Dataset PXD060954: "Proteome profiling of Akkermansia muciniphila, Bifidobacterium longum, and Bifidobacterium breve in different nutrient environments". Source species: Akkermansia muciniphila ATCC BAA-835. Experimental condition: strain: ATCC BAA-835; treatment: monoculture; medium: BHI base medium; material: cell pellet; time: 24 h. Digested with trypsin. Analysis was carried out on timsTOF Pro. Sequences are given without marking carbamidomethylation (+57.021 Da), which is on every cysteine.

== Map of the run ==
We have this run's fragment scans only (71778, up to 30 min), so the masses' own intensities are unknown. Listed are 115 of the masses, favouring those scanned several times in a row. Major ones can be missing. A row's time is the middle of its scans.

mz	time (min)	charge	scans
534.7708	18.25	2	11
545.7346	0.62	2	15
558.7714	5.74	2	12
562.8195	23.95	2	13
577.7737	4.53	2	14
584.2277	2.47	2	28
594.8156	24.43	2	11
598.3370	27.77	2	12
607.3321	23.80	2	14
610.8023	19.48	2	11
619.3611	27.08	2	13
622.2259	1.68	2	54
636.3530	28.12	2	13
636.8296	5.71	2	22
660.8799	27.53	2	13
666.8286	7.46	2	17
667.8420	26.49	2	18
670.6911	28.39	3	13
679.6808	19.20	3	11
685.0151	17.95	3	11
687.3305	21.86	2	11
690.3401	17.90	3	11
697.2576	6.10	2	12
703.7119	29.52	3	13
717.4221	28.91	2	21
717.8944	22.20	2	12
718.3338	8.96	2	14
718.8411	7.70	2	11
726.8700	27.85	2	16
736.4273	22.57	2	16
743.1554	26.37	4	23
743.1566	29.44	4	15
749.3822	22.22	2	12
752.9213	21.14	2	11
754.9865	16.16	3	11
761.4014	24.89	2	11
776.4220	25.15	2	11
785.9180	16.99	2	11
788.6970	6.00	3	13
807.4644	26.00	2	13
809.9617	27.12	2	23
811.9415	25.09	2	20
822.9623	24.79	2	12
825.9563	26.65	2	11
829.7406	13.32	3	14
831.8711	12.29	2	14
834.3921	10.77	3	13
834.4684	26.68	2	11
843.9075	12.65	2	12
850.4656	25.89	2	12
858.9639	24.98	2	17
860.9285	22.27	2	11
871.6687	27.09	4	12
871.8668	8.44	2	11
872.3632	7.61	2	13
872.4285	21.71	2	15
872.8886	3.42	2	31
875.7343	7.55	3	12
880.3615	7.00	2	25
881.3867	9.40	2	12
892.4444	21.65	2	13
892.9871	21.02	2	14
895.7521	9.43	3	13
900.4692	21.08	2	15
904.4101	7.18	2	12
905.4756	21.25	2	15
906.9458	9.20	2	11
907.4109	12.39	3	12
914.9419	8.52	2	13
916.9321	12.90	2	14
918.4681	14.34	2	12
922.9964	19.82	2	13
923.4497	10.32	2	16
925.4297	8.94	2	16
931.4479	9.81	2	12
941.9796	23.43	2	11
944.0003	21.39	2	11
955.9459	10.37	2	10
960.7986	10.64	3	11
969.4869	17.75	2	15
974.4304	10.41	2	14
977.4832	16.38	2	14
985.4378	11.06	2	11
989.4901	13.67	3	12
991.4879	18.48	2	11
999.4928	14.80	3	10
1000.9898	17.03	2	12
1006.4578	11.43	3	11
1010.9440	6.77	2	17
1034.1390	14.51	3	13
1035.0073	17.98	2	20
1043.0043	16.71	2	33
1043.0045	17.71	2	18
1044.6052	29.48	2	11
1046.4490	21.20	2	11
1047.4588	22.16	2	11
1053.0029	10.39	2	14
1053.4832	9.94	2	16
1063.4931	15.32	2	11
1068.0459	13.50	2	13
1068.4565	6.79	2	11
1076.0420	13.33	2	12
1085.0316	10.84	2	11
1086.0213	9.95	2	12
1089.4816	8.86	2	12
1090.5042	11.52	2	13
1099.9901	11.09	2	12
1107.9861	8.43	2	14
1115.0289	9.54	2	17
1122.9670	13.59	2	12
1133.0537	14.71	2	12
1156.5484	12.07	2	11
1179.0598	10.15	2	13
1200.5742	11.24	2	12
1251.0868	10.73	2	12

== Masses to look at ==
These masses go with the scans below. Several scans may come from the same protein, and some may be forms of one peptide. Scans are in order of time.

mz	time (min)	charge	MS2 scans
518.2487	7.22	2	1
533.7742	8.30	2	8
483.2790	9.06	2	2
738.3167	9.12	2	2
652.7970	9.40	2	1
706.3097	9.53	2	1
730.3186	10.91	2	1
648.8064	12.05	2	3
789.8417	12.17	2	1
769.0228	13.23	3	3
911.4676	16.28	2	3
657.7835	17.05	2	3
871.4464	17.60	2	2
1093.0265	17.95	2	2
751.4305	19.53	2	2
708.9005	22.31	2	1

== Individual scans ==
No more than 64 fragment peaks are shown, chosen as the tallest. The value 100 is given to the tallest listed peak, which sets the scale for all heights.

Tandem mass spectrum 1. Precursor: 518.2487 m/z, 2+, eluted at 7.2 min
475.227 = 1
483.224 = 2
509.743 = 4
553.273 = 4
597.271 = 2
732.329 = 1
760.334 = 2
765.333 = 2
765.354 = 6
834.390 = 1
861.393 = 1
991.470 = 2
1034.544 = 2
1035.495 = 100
Peak identities: 483.224 (b4) | 509.743 (p-NH3++) | 553.273 (y5) | 597.271 (b6) | 760.334 (b7) | 765.354 (y7) | 861.393 (b8) | 1035.495 (p)
What it could be:
1. NRPDGGYTR | very high, 99%
Source protein: YD repeat protein (Amuc_1143, B2UR84)

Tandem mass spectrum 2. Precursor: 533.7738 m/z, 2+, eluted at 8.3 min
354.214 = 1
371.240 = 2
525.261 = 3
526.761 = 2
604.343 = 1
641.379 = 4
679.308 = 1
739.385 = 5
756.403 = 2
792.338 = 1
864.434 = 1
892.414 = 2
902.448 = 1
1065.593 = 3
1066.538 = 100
Peak identities: 354.214 (y3-NH3) | 371.240 (y3) | 525.261 (p-NH3++) | 641.379 (y5) | 739.385 (y6-NH3) | 756.403 (y6) | 864.434 (a7) | 892.414 (b7) | 902.448 (y7-NH3) | 1066.538 (p)
What it could be:
1. FYDNRPVR | very high, 99%
Source protein: YD repeat protein (Amuc_1143, B2UR84)

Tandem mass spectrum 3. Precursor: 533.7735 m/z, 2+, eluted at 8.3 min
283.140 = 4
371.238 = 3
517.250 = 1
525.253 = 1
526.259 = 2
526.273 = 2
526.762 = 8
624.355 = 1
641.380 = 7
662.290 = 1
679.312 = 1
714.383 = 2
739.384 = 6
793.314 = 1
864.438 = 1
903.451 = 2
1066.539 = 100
Peak identities: 283.140 (a2) | 371.238 (y3) | 525.253 (p-NH3++) | 624.355 (y5-NH3) | 641.380 (y5) | 739.384 (y6-NH3) | 1066.539 (p)
What it could be:
1. FYDNRPVR | high, 90%
Source protein: YD repeat protein (Amuc_1143, B2UR84)

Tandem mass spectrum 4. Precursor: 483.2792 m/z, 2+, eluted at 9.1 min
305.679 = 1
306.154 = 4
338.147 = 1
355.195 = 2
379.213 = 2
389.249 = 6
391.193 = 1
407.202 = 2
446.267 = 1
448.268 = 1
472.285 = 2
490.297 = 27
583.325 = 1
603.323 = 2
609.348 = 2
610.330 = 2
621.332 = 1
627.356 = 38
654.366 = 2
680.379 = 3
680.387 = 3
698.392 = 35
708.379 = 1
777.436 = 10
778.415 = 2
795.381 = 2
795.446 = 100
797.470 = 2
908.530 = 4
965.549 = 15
Peak identities: 306.154 (internal PAH) | 389.249 (y3) | 407.202 (internal PAHT) | 472.285 (y4-H2O) | 490.297 (y4) | 609.348 (y5-H2O) | 610.330 (y5-NH3) | 621.332 (internal PAHTIT) | 627.356 (y5) | 680.387 (y6-H2O) | 698.392 (y6) | 777.436 (y7-H2O) | 778.415 (y7-NH3) | 795.446 (y7) | 908.530 (y8) | 965.549 (p)
What it could be:
1. GLPAHTITR | very high, 99%
Source protein: YD repeat protein (Amuc_1143, B2UR84)

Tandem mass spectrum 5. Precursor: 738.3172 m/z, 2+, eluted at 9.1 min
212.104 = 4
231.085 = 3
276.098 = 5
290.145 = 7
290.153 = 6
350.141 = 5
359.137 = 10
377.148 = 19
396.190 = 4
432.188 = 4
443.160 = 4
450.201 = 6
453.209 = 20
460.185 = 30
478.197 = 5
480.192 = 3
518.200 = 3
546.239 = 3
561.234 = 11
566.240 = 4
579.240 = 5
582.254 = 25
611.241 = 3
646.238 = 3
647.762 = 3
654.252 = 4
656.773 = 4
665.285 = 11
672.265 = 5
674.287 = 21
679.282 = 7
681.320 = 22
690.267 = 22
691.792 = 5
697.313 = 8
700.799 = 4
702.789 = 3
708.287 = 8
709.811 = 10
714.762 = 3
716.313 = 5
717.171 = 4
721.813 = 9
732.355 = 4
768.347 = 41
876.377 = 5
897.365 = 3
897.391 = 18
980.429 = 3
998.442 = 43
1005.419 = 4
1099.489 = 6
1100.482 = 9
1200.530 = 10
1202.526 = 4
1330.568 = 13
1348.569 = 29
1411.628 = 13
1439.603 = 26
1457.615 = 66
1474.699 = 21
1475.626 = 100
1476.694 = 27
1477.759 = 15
Peak identities: 212.104 (b3-CH4SO) | 276.098 (b3) | 290.145 (y2) | 359.137 (b4-H2O) | 377.148 (b4) | 450.201 (a5) | 453.209 (y3) | 460.185 (b5-H2O) | 478.197 (b5) | 561.234 (b6-H2O) | 579.240 (b6) | 582.254 (y4) | 665.285 (y11-H2O++) | 674.287 (y11++) | 681.320 (y5) | 690.267 (b7-H2O) | 700.799 (y12-H2O++) | 708.287 (b7) | 709.811 (y12++) | 768.347 (y6) | 876.377 (b9-H2O) | 897.391 (y7) | 980.429 (y8-H2O) | 998.442 (y8) | 1005.419 (b10-H2O) | 1099.489 (y9) | 1200.530 (y10) | 1330.568 (y11-NH3) | 1475.626 (p)
What it could be:
1. GAM[+15.9949]TTTESVEYDR | very high, 99%
Source protein: YD repeat protein (Amuc_1143, B2UR84)

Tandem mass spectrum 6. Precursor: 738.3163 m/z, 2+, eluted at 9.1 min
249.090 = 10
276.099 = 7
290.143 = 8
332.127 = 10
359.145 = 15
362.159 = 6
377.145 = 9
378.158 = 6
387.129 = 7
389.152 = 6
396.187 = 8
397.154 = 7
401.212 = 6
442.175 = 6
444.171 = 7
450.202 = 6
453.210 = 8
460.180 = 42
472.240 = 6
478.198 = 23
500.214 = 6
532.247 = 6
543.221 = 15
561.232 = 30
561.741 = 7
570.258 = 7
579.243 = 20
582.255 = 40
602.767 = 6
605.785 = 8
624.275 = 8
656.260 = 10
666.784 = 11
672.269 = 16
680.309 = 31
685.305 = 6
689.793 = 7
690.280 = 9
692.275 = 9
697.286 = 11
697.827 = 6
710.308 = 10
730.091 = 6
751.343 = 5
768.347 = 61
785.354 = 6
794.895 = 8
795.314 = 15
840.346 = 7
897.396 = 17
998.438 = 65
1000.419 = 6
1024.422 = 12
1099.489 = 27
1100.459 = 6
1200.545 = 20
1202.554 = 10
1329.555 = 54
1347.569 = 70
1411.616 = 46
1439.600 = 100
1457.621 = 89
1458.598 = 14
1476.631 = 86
Same precursor as scan 5 and at about the same time. The peaks in common include that scan's y2, y3, y4, y6, y7, y8, y9 and y10.
Peak identities: 249.090 (internal M[+15.9949]T) | 276.099 (b3) | 290.143 (y2) | 359.145 (b4-H2O) | 377.145 (b4) | 450.202 (a5) | 453.210 (y3) | 460.180 (b5-H2O) | 478.198 (b5) | 561.232 (b6-H2O) | 579.243 (b6) | 582.255 (y4) | 690.280 (b7-H2O) | 768.347 (y6) | 795.314 (b8) | 897.396 (y7) | 998.438 (y8) | 1099.489 (y9) | 1200.545 (y10) | 1329.555 (y11-H2O) | 1347.569 (y11)
What it could be:
1. GAM[+15.9949]TTTESVEYDR | very high, 99%
Source protein: YD repeat protein (Amuc_1143, B2UR84)

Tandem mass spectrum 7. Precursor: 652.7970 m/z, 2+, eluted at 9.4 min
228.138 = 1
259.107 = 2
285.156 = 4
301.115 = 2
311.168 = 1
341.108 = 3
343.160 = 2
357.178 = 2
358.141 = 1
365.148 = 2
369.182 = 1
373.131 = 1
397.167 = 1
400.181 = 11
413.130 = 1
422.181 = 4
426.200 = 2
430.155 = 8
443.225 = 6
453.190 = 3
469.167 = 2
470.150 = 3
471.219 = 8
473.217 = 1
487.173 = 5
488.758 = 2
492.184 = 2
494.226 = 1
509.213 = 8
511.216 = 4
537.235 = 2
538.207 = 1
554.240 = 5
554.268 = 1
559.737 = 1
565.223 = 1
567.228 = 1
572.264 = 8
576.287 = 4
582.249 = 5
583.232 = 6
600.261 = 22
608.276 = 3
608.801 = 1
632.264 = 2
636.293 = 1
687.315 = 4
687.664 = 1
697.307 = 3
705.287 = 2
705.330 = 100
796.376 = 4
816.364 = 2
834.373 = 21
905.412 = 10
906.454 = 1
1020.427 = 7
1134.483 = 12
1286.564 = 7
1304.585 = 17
Peak identities: 285.156 (b3) | 301.115 (internal NDA) | 343.160 (internal IND) | 400.181 (b4) | 422.181 (y3) | 430.155 (internal NDAE) | 443.225 (a5) | 471.219 (b5) | 492.184 (y4-NH3) | 509.213 (y4) | 572.264 (a6) | 582.249 (b6-H2O) | 583.232 (b6-NH3) | 600.261 (b6) | 608.276 (y5) | 687.315 (y6-H2O) | 697.307 (b7) | 705.330 (y6) | 796.376 (b8) | 816.364 (y7-H2O) | 834.373 (y7) | 905.412 (y8) | 1020.427 (y9) | 1134.483 (y10) | 1304.585 (p)
What it could be:
1. GINDAEPVSCSR | very high, 99%
Source protein: YD repeat protein (Amuc_1143, B2UR84)

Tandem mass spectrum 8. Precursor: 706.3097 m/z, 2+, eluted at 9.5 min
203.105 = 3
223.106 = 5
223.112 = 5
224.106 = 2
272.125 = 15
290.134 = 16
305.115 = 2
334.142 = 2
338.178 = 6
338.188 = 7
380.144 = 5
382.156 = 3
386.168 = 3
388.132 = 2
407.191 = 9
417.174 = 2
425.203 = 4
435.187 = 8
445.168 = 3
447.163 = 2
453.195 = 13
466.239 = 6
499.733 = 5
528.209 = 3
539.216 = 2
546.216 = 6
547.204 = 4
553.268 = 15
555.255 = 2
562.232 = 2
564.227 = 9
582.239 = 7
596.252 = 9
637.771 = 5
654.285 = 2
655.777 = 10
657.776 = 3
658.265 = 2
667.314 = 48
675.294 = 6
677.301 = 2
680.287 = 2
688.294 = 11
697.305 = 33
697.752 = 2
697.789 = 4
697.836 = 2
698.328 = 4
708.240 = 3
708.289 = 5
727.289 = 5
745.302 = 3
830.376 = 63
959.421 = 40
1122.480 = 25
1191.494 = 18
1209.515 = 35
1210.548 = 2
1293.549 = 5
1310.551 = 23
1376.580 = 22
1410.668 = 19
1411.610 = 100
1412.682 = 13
Peak identities: 203.105 (b2) | 272.125 (b3-H2O) | 290.134 (b3) | 338.178 (y2) | 380.144 (internal SYE) | 425.203 (a4) | 435.187 (b4-H2O) | 453.195 (b4) | 466.239 (y3) | 553.268 (y4) | 564.227 (b5-H2O) | 582.239 (b5) | 596.252 (y9-H2O++) | 655.777 (y10++) | 667.314 (y5) | 697.305 (p-H2O++) | 697.789 (p-NH3++) | 727.289 (b6-H2O) | 745.302 (b6) | 830.376 (y6) | 959.421 (y7) | 1122.480 (y8) | 1191.494 (y9-H2O) | 1209.515 (y9) | 1293.549 (y10-NH3) | 1310.551 (y10) | 1411.610 (p)
What it could be:
1. TTSYEYNSQYR | very high, 99%
Source protein: YD repeat protein (Amuc_1143, B2UR84)

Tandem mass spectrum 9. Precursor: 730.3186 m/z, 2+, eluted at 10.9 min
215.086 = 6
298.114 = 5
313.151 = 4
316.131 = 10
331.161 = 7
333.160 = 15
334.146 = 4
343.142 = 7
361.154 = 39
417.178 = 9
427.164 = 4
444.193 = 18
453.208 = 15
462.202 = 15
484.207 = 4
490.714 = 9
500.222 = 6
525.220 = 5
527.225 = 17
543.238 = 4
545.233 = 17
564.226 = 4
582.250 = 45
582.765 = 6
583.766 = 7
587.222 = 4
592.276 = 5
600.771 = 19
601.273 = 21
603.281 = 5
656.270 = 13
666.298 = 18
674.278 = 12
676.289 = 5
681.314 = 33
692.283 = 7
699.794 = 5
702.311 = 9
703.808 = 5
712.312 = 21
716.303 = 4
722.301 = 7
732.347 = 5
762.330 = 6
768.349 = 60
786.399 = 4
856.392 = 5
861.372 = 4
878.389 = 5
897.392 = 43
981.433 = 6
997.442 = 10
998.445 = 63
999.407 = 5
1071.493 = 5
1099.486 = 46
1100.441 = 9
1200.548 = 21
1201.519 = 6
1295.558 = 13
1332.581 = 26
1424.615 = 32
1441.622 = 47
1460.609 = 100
Against scan 6, this peptide measures about 16.00 Da lighter. The peaks in common include scan 6's y3, y4, y6, y7, y8, y9 and y10. Moved by the same mass: scan 6's b4 to 361.154, b5 to 462.202.
Peak identities: 333.160 (a4) | 343.142 (b4-H2O) | 361.154 (b4) | 444.193 (b5-H2O) | 453.208 (y3) | 462.202 (b5) | 490.714 (y8-H2O++) | 545.233 (b6-H2O) | 582.250 (y4) | 600.771 (y10++) | 601.273 (y10++ iso1) | 666.298 (y11++) | 674.278 (b7-H2O) | 681.314 (y5) | 692.283 (b7) | 768.349 (y6) | 878.389 (b9) | 897.392 (y7) | 998.445 (y8) | 1099.486 (y9) | 1200.548 (y10)
What it could be:
1. GAMTTTESVEYDR | very high, 99%
Source protein: YD repeat protein (Amuc_1143, B2UR84)

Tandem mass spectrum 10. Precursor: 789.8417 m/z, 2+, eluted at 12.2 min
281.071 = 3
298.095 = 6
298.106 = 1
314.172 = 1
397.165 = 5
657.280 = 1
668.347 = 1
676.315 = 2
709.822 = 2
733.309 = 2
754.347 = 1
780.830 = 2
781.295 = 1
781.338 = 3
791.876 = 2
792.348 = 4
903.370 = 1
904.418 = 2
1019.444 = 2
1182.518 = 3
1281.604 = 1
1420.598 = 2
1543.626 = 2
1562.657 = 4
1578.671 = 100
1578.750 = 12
Peak identities: 298.095 (b2) | 397.165 (b3) | 676.315 (y5) | 709.822 (y11++) | 780.830 (p-H2O++) | 781.338 (p-NH3++) | 903.370 (b7) | 904.418 (y7) | 1019.444 (y8) | 1182.518 (y9) | 1281.604 (y10) | 1578.671 (p)
What it could be:
1. CHVYDIDNNCLR | very high, 99%
Source protein: YD repeat protein (Amuc_1143, B2UR84)

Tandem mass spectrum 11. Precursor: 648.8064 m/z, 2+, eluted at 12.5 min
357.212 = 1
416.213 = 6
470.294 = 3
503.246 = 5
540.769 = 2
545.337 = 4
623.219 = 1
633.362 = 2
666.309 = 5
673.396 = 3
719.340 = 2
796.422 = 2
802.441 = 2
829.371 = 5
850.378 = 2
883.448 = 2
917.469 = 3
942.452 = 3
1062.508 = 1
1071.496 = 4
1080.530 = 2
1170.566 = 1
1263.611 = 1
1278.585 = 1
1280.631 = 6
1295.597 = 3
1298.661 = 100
Peak identities: 540.769 (y9++) | 545.337 (y5) | 673.396 (y6) | 802.441 (y7) | 917.469 (y8) | 1062.508 (y9-H2O) | 1080.530 (y9)
What it could be:
1. SEYDEQGSLIR | high, 90%
Source protein: YD repeat protein (Amuc_1143, B2UR84)

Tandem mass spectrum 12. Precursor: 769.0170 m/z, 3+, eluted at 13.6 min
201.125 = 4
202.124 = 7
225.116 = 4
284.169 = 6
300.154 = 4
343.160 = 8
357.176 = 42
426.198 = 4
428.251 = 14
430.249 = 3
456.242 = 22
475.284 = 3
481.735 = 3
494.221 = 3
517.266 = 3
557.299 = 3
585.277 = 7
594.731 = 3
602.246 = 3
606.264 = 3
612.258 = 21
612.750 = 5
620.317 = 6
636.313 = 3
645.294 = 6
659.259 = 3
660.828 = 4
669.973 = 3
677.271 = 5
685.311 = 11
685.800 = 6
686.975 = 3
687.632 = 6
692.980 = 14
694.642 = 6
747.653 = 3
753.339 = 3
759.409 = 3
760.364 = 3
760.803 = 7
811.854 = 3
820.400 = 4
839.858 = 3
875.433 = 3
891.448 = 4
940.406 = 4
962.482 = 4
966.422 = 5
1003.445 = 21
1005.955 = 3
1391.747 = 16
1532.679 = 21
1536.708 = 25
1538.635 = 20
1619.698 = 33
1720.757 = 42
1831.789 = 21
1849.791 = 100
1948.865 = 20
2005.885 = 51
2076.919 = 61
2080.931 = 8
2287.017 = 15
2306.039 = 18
Peak identities: 201.125 (a2) | 284.169 (y2) | 300.154 (b3) | 343.160 (internal EAAA) | 357.176 (b4) | 428.251 (a5) | 456.242 (b5) | 481.735 (y10++) | 585.277 (b6) | 620.317 (y6) | 685.311 (y13++) | 692.980 (y20+++) | 820.400 (y8) | 891.448 (y9) | 940.406 (b18++) | 962.482 (y10) | 966.422 (y18-NH3++) | 1003.445 (y19++) | 1532.679 (y14) | 1538.635 (b15-H2O) | 1619.698 (y15) | 1720.757 (y16) | 1831.789 (y17-H2O) | 1849.791 (y17) | 1948.865 (y18) | 2005.885 (y19) | 2076.919 (y20)
What it could be:
1. DIAGVETSYDYEAAAEHGAAHK | very high, 99%
Source protein: YD repeat protein (Amuc_1143, B2UR84)

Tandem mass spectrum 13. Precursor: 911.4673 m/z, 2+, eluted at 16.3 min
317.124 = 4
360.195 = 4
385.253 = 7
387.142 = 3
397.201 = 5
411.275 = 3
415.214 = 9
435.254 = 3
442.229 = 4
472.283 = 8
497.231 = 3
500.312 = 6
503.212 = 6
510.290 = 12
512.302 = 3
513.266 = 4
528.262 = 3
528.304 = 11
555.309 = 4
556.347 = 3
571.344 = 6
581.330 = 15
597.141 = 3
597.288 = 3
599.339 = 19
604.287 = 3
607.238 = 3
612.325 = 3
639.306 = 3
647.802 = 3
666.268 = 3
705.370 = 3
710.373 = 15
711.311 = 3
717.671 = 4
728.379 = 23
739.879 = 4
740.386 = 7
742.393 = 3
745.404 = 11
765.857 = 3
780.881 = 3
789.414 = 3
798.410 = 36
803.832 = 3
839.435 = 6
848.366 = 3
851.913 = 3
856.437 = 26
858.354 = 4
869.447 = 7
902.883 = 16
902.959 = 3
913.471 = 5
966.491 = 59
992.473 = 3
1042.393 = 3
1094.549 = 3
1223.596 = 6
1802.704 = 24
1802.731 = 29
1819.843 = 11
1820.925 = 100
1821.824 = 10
Peak identities: 385.253 (y3) | 397.201 (b4-H2O) | 415.214 (b4) | 442.229 (internal LAEQ) | 472.283 (y4) | 510.290 (b5-H2O) | 528.304 (b5) | 571.344 (a6) | 581.330 (b6-H2O) | 599.339 (b6) | 639.306 (y12-NH3++) | 710.373 (b7-H2O) | 728.379 (b7) | 739.879 (y14++) | 740.386 (y14++ iso1) | 798.410 (y7) | 856.437 (b8) | 869.447 (y8) | 902.959 (p-NH3++) | 966.491 (y9) | 1094.549 (y10) | 1223.596 (y11)
What it could be:
1. ETLALAEQPAPDNSPIR | very high, 99%
Source protein: YD repeat protein (Amuc_1143, B2UR84)

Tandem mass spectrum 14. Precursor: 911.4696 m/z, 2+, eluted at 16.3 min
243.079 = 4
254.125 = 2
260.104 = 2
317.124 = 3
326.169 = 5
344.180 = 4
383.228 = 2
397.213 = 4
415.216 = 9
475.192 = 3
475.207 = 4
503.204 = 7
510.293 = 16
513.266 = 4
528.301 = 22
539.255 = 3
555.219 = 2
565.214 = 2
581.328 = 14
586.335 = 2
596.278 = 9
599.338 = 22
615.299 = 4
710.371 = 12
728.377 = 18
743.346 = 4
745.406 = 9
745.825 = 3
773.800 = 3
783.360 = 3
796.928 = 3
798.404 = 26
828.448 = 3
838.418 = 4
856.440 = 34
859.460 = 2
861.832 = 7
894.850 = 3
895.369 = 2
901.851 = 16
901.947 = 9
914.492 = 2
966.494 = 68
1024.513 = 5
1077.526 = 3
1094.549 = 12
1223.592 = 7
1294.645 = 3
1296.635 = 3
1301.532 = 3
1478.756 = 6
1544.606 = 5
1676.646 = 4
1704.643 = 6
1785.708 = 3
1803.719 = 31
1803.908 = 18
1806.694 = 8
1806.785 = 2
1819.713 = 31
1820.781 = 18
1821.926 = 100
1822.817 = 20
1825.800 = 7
The same precursor as scan 13 and at about the same time. Recurring here: that scan's b5, b6, b7, b8, y7, y9, y10 and y11.
Peak identities: 326.169 (b3-H2O) | 344.180 (b3) | 397.213 (b4-H2O) | 415.216 (b4) | 510.293 (b5-H2O) | 528.301 (b5) | 581.328 (b6-H2O) | 586.335 (y5) | 599.338 (b6) | 710.371 (b7-H2O) | 728.377 (b7) | 798.404 (y7) | 838.418 (b8-H2O) | 856.440 (b8) | 966.494 (y9) | 1024.513 (b10) | 1077.526 (y10-NH3) | 1094.549 (y10) | 1223.592 (y11) | 1294.645 (y12) | 1478.756 (y14) | 1821.926 (p)
What it could be:
1. ETLALAEQPAPDNSPIR | very high, 99%
Source protein: YD repeat protein (Amuc_1143, B2UR84)

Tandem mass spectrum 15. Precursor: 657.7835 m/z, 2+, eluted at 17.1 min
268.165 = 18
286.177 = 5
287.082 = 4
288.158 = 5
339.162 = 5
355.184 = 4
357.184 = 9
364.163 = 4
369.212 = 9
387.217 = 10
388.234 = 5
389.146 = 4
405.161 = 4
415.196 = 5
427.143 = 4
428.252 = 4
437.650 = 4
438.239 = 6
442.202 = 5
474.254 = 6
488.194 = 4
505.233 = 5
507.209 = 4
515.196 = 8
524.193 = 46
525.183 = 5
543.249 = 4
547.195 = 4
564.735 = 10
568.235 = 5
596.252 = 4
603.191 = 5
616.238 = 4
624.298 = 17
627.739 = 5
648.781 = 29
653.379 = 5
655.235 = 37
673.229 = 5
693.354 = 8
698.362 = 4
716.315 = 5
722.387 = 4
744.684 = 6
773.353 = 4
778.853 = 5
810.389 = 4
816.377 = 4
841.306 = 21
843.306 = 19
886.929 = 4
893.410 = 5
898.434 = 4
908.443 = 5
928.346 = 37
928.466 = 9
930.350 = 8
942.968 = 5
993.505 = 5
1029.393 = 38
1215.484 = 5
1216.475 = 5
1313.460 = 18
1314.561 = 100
Peak identities: 268.165 (b3-H2O) | 286.177 (b3) | 364.163 (y3) | 369.212 (b4-H2O) | 387.217 (b4) | 474.254 (b5) | 515.196 (y8++) | 524.193 (y4) | 564.735 (y9++) | 648.781 (p-H2O++) | 655.235 (y5) | 773.353 (b7-H2O) | 841.306 (y6) | 928.346 (y7) | 1029.393 (y8) | 1215.484 (y10) | 1314.561 (p)
What it could be:
1. VSVTSWMCCGK | very high, 99%
Source protein: YD repeat protein (Amuc_1143, B2UR84)

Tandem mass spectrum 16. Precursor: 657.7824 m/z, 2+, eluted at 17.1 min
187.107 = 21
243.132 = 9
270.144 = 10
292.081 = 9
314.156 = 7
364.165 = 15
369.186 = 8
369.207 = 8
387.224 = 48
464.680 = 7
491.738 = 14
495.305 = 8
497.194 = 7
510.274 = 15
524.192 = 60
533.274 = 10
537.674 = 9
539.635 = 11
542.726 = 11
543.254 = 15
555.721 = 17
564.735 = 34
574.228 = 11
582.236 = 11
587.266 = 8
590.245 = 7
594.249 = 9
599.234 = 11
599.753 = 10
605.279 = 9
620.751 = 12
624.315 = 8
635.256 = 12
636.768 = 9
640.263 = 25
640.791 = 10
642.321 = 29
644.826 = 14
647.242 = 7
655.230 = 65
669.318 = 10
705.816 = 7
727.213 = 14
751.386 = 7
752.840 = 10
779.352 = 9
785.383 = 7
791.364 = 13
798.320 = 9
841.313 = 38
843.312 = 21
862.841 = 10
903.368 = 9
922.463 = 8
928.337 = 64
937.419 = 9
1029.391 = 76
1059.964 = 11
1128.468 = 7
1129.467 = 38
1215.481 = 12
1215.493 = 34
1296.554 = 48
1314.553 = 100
The same precursor as scan 15 and at about the same time. Recurring here: scan 15's y3, y4, y5, y6, y7, y8, y9++ and y10.
Peak identities: 187.107 (b2) | 364.165 (y3) | 369.207 (b4-H2O) | 387.224 (b4) | 464.680 (y7++) | 524.192 (y4) | 555.721 (y9-H2O++) | 564.735 (y9++) | 599.234 (y10-H2O++) | 642.321 (b6-H2O) | 655.230 (y5) | 791.364 (b7) | 841.313 (y6) | 928.337 (y7) | 1029.391 (y8) | 1128.468 (y9) | 1215.493 (y10) | 1314.553 (p)
What it could be:
1. VSVTSWMCCGK | very high, 99%
Source protein: YD repeat protein (Amuc_1143, B2UR84)

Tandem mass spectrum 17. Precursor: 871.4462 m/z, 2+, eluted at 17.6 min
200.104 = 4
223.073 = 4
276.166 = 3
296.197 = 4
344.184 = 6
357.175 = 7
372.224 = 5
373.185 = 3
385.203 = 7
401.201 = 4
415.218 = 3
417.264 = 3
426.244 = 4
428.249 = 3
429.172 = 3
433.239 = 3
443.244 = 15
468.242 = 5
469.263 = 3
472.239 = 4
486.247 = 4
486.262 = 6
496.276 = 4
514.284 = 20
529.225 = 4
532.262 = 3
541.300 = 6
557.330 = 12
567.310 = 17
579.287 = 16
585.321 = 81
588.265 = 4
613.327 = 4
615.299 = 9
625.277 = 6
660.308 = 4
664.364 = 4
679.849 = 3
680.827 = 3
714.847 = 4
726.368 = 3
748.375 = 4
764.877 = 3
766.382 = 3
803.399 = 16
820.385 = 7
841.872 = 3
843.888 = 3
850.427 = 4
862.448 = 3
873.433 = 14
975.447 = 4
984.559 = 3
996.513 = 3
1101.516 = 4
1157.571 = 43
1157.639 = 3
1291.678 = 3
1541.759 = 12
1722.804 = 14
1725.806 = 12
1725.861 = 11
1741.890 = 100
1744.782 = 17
Peak identities: 276.166 (y2) | 296.197 (b3-H2O) | 357.175 (internal EQV) | 415.218 (internal TLEA) | 443.244 (b4) | 486.262 (y4-NH3) | 496.276 (b5-H2O) | 514.284 (b5) | 557.330 (a6) | 567.310 (b6-H2O) | 579.287 (y11++) | 585.321 (b6) | 615.299 (y5-NH3) | 664.364 (b7-H2O) | 714.847 (y14++) | 803.399 (y8) | 862.448 (p-H2O++) | 996.513 (b10) | 1157.571 (y11) | 1541.759 (y15) | 1741.890 (p)
What it could be:
1. VTLEAAPWAGGGEQVTR | very high, 99%
Source protein: YD repeat protein (Amuc_1143, B2UR84)

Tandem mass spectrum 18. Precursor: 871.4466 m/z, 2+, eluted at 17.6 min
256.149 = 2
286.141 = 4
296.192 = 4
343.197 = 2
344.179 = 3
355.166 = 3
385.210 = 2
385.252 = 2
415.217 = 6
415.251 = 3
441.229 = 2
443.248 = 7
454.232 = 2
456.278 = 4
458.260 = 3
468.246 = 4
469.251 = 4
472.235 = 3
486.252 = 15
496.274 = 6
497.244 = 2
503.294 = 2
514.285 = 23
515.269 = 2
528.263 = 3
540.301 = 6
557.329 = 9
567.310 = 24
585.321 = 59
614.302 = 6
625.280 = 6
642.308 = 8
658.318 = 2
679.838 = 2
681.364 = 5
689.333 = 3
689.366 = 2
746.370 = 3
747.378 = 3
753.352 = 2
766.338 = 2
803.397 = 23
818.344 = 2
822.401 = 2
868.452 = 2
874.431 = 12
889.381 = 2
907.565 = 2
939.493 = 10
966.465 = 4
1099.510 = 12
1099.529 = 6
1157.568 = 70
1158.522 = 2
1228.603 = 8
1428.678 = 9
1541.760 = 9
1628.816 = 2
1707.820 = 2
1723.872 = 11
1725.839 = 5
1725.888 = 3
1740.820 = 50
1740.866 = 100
Same precursor as scan 17 and at about the same time. Recurring here: that scan's b4, b5, b6, y8, y11 and y15.
Peak identities: 296.192 (b3-H2O) | 344.179 (internal TLE) | 385.210 (internal LEAA) | 415.217 (internal TLEA) | 415.251 (a4) | 443.248 (b4) | 496.274 (b5-H2O) | 503.294 (y4) | 514.285 (b5) | 557.329 (a6) | 567.310 (b6-H2O) | 585.321 (b6) | 689.366 (y6) | 746.370 (y7) | 803.397 (y8) | 868.452 (b8) | 874.431 (y9) | 939.493 (b9) | 1157.568 (y11) | 1228.603 (y12) | 1428.678 (y14) | 1541.760 (y15)
What it could be:
1. VTLEAAPWAGGGEQVTR | very high, 99%
Source protein: YD repeat protein (Amuc_1143, B2UR84)
Probable co-eluting peptide: VGEIENPIACYGAGYK (2+, m/z 870.91): 286.141 (b3) | 528.263 (b5) | 642.308 (b6) | 658.318 (y6) | 818.344 (y7) | 889.381 (y8)

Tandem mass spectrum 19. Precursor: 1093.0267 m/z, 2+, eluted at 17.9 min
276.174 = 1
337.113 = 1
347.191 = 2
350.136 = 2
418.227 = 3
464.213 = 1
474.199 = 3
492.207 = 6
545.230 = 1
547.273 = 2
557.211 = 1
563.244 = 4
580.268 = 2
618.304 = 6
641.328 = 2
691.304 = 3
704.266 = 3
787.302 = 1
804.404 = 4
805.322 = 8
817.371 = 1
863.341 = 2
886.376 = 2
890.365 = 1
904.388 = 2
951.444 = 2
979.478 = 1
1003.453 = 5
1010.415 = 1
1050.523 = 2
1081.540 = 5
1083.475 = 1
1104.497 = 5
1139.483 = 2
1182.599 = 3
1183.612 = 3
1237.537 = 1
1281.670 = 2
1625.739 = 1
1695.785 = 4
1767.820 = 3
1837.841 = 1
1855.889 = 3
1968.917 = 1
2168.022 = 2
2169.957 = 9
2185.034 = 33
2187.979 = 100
Peak identities: 641.328 (y5) | 704.266 (b7) | 787.302 (b8-H2O) | 805.322 (b8) | 886.376 (b9-H2O) | 904.388 (b9) | 1003.453 (b10) | 1081.540 (y9) | 1104.497 (b11) | 1182.599 (y10) | 1183.612 (y10 iso1) | 1281.670 (y11) | 1855.889 (y17) | 2185.034 (p)
What it could be:
1. SEISDGDTVVTPETITTYTR | high, 90%
Source protein: YD repeat protein (Amuc_1143, B2UR84)

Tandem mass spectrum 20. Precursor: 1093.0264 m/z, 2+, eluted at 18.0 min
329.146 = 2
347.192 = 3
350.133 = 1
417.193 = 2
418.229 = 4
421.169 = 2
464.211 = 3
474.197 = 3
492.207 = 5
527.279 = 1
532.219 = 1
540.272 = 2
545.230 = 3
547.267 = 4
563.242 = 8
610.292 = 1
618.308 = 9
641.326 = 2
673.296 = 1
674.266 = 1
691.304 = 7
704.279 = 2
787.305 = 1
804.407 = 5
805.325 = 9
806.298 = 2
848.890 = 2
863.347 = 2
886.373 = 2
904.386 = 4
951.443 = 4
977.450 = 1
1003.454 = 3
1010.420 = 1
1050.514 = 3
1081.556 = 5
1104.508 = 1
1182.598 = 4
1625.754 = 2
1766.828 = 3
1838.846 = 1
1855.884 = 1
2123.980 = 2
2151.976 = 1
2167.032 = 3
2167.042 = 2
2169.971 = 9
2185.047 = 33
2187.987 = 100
Same precursor as scan 19 and at about the same time. The peaks in common include that scan's b8, b9, b10, b11, y5, y9, y10 and y17.
Peak identities: 417.193 (b4) | 532.219 (b5) | 540.272 (y4) | 641.326 (y5) | 704.279 (b7) | 787.305 (b8-H2O) | 805.325 (b8) | 886.373 (b9-H2O) | 904.386 (b9) | 1003.454 (b10) | 1081.556 (y9) | 1104.508 (b11) | 1182.598 (y10) | 1838.846 (y17-NH3) | 1855.884 (y17) | 2185.047 (p)
What it could be:
1. SEISDGDTVVTPETITTYTR | high, 90%
Source protein: YD repeat protein (Amuc_1143, B2UR84)

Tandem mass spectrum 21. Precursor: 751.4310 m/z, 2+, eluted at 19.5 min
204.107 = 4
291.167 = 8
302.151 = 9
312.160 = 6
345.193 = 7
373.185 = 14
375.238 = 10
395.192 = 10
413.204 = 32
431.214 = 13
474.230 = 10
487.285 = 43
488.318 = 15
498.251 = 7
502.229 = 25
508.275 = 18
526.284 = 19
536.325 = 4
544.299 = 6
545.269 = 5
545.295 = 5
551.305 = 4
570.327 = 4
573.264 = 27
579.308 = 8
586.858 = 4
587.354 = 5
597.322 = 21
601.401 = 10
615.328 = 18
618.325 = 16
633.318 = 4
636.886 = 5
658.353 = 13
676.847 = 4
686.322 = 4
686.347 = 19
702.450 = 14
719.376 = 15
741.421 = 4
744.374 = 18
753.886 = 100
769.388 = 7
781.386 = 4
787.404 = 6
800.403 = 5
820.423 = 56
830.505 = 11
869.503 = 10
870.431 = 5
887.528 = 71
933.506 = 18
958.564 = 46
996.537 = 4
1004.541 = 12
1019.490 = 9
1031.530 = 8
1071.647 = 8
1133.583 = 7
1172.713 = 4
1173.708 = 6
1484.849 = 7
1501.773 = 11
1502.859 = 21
Peak identities: 312.160 (b3-H2O) | 375.238 (y3) | 413.204 (b4-H2O) | 431.214 (b4) | 488.318 (y4) | 526.284 (b5-H2O) | 536.325 (y10++) | 544.299 (b5) | 586.858 (y11++) | 597.322 (b6-H2O) | 601.401 (y5) | 615.328 (b6) | 702.450 (y6) | 800.403 (b8) | 830.505 (y7) | 869.503 (y8-H2O) | 887.528 (y8) | 958.564 (y9) | 996.537 (b10-H2O) | 1071.647 (y10) | 1172.713 (y11)
What it could be:
1. ETVTLAGQTIILSR | very high, 99%
Source protein: YD repeat protein (Amuc_1143, B2UR84)

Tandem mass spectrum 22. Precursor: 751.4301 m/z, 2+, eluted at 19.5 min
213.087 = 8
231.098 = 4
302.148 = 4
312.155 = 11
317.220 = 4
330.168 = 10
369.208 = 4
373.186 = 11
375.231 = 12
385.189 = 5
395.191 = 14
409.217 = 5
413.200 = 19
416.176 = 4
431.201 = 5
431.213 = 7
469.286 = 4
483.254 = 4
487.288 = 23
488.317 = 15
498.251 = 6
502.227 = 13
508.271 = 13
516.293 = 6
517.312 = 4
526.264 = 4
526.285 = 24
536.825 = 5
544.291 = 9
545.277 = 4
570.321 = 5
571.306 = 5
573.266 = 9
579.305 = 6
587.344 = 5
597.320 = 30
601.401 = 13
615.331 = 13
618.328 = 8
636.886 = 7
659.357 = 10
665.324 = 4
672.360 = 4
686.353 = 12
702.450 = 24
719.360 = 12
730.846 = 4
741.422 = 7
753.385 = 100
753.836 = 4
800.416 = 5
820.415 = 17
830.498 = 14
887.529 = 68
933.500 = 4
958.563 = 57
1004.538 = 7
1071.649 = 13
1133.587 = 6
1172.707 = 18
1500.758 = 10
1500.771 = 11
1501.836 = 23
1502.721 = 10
The same precursor as scan 21 and at about the same time. Recurring here: scan 21's y4, y5, y6, y7, y8, y9, y10 and y11.
Peak identities: 213.087 (b2-H2O) | 231.098 (b2) | 312.155 (b3-H2O) | 330.168 (b3) | 375.231 (y3) | 413.200 (b4-H2O) | 431.213 (b4) | 488.317 (y4) | 526.285 (b5-H2O) | 544.291 (b5) | 597.320 (b6-H2O) | 601.401 (y5) | 615.331 (b6) | 672.360 (b7) | 702.450 (y6) | 800.416 (b8) | 830.498 (y7) | 887.529 (y8) | 958.563 (y9) | 1071.649 (y10) | 1172.707 (y11)
What it could be:
1. ETVTLAGQTIILSR | very high, 99%
Source protein: YD repeat protein (Amuc_1143, B2UR84)

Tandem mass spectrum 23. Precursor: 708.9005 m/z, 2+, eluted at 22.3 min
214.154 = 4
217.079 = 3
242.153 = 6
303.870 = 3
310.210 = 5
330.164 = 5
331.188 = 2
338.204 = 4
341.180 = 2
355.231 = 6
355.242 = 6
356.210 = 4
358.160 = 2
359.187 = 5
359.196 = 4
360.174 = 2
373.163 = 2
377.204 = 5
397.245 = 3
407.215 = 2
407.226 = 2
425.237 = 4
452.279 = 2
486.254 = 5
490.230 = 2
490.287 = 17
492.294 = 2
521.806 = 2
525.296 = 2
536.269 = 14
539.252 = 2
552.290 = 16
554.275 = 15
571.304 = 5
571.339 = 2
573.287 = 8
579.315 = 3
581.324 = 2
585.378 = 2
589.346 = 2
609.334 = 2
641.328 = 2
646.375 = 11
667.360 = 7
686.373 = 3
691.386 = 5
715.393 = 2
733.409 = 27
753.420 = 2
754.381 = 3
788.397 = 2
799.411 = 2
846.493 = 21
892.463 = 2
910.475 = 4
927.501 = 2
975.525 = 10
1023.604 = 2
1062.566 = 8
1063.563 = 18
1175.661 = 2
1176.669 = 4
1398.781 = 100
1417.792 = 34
Peak identities: 214.154 (a2) | 242.153 (b2) | 330.164 (internal LSE) | 338.204 (b3-NH3) | 355.231 (b3) | 359.196 (y3-H2O) | 360.174 (y3-NH3) | 377.204 (y3) | 425.237 (b4-NH3) | 490.287 (y4) | 554.275 (b5-NH3) | 571.304 (b5) | 571.339 (y5-H2O) | 579.315 (y11-H2O++) | 589.346 (y5) | 646.375 (y6) | 667.360 (b6-NH3) | 715.393 (y7-H2O) | 733.409 (y7) | 753.420 (b7-H2O) | 846.493 (y8) | 910.475 (b9-NH3) | 927.501 (b9) | 975.525 (y9) | 1062.566 (y10) | 1175.661 (y11)
What it could be:
1. QLLSELSGVLETK | very high, 99%
Source protein: YD repeat protein (Amuc_1143, B2UR84)

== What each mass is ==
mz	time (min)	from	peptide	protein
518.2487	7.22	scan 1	NRPDGGYTR	YD repeat protein (B2UR84)
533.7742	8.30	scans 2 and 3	FYDNRPVR	YD repeat protein (B2UR84)
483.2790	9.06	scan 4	GLPAHTITR	YD repeat protein (B2UR84)
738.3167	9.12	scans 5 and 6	GAM[+15.9949]TTTESVEYDR	YD repeat protein (B2UR84)
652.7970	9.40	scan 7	GINDAEPVSCSR	YD repeat protein (B2UR84)
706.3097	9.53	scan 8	TTSYEYNSQYR	YD repeat protein (B2UR84)
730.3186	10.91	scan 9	GAMTTTESVEYDR	YD repeat protein (B2UR84)
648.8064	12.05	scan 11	SEYDEQGSLIR	YD repeat protein (B2UR84)
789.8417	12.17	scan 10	CHVYDIDNNCLR	YD repeat protein (B2UR84)
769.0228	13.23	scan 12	DIAGVETSYDYEAAAEHGAAHK	YD repeat protein (B2UR84)
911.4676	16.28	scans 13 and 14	ETLALAEQPAPDNSPIR	YD repeat protein (B2UR84)
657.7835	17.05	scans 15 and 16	VSVTSWMCCGK	YD repeat protein (B2UR84)
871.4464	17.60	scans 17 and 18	VTLEAAPWAGGGEQVTR	YD repeat protein (B2UR84)
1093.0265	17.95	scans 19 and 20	SEISDGDTVVTPETITTYTR	YD repeat protein (B2UR84)
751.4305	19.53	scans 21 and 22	ETVTLAGQTIILSR	YD repeat protein (B2UR84)
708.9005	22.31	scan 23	QLLSELSGVLETK	YD repeat protein (B2UR84)

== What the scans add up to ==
- Scans 1, 2, 3, 4, 5, 6, 7, 8, 9, 10, 11, 12, 13, 14, 15, 16, 17, 18, 19, 20, 21, 22 and 23: 15 peptides of YD repeat protein (Amuc_1143, B2UR84). These scans cover residues 470-478, 518-529, 555-565, 570-578, 587-603, 611-618, 687-708, 776-786, 813-832, 846-858, 916-941, 966-976, 1006-1022 and 1057-1069 of its 1991 residues.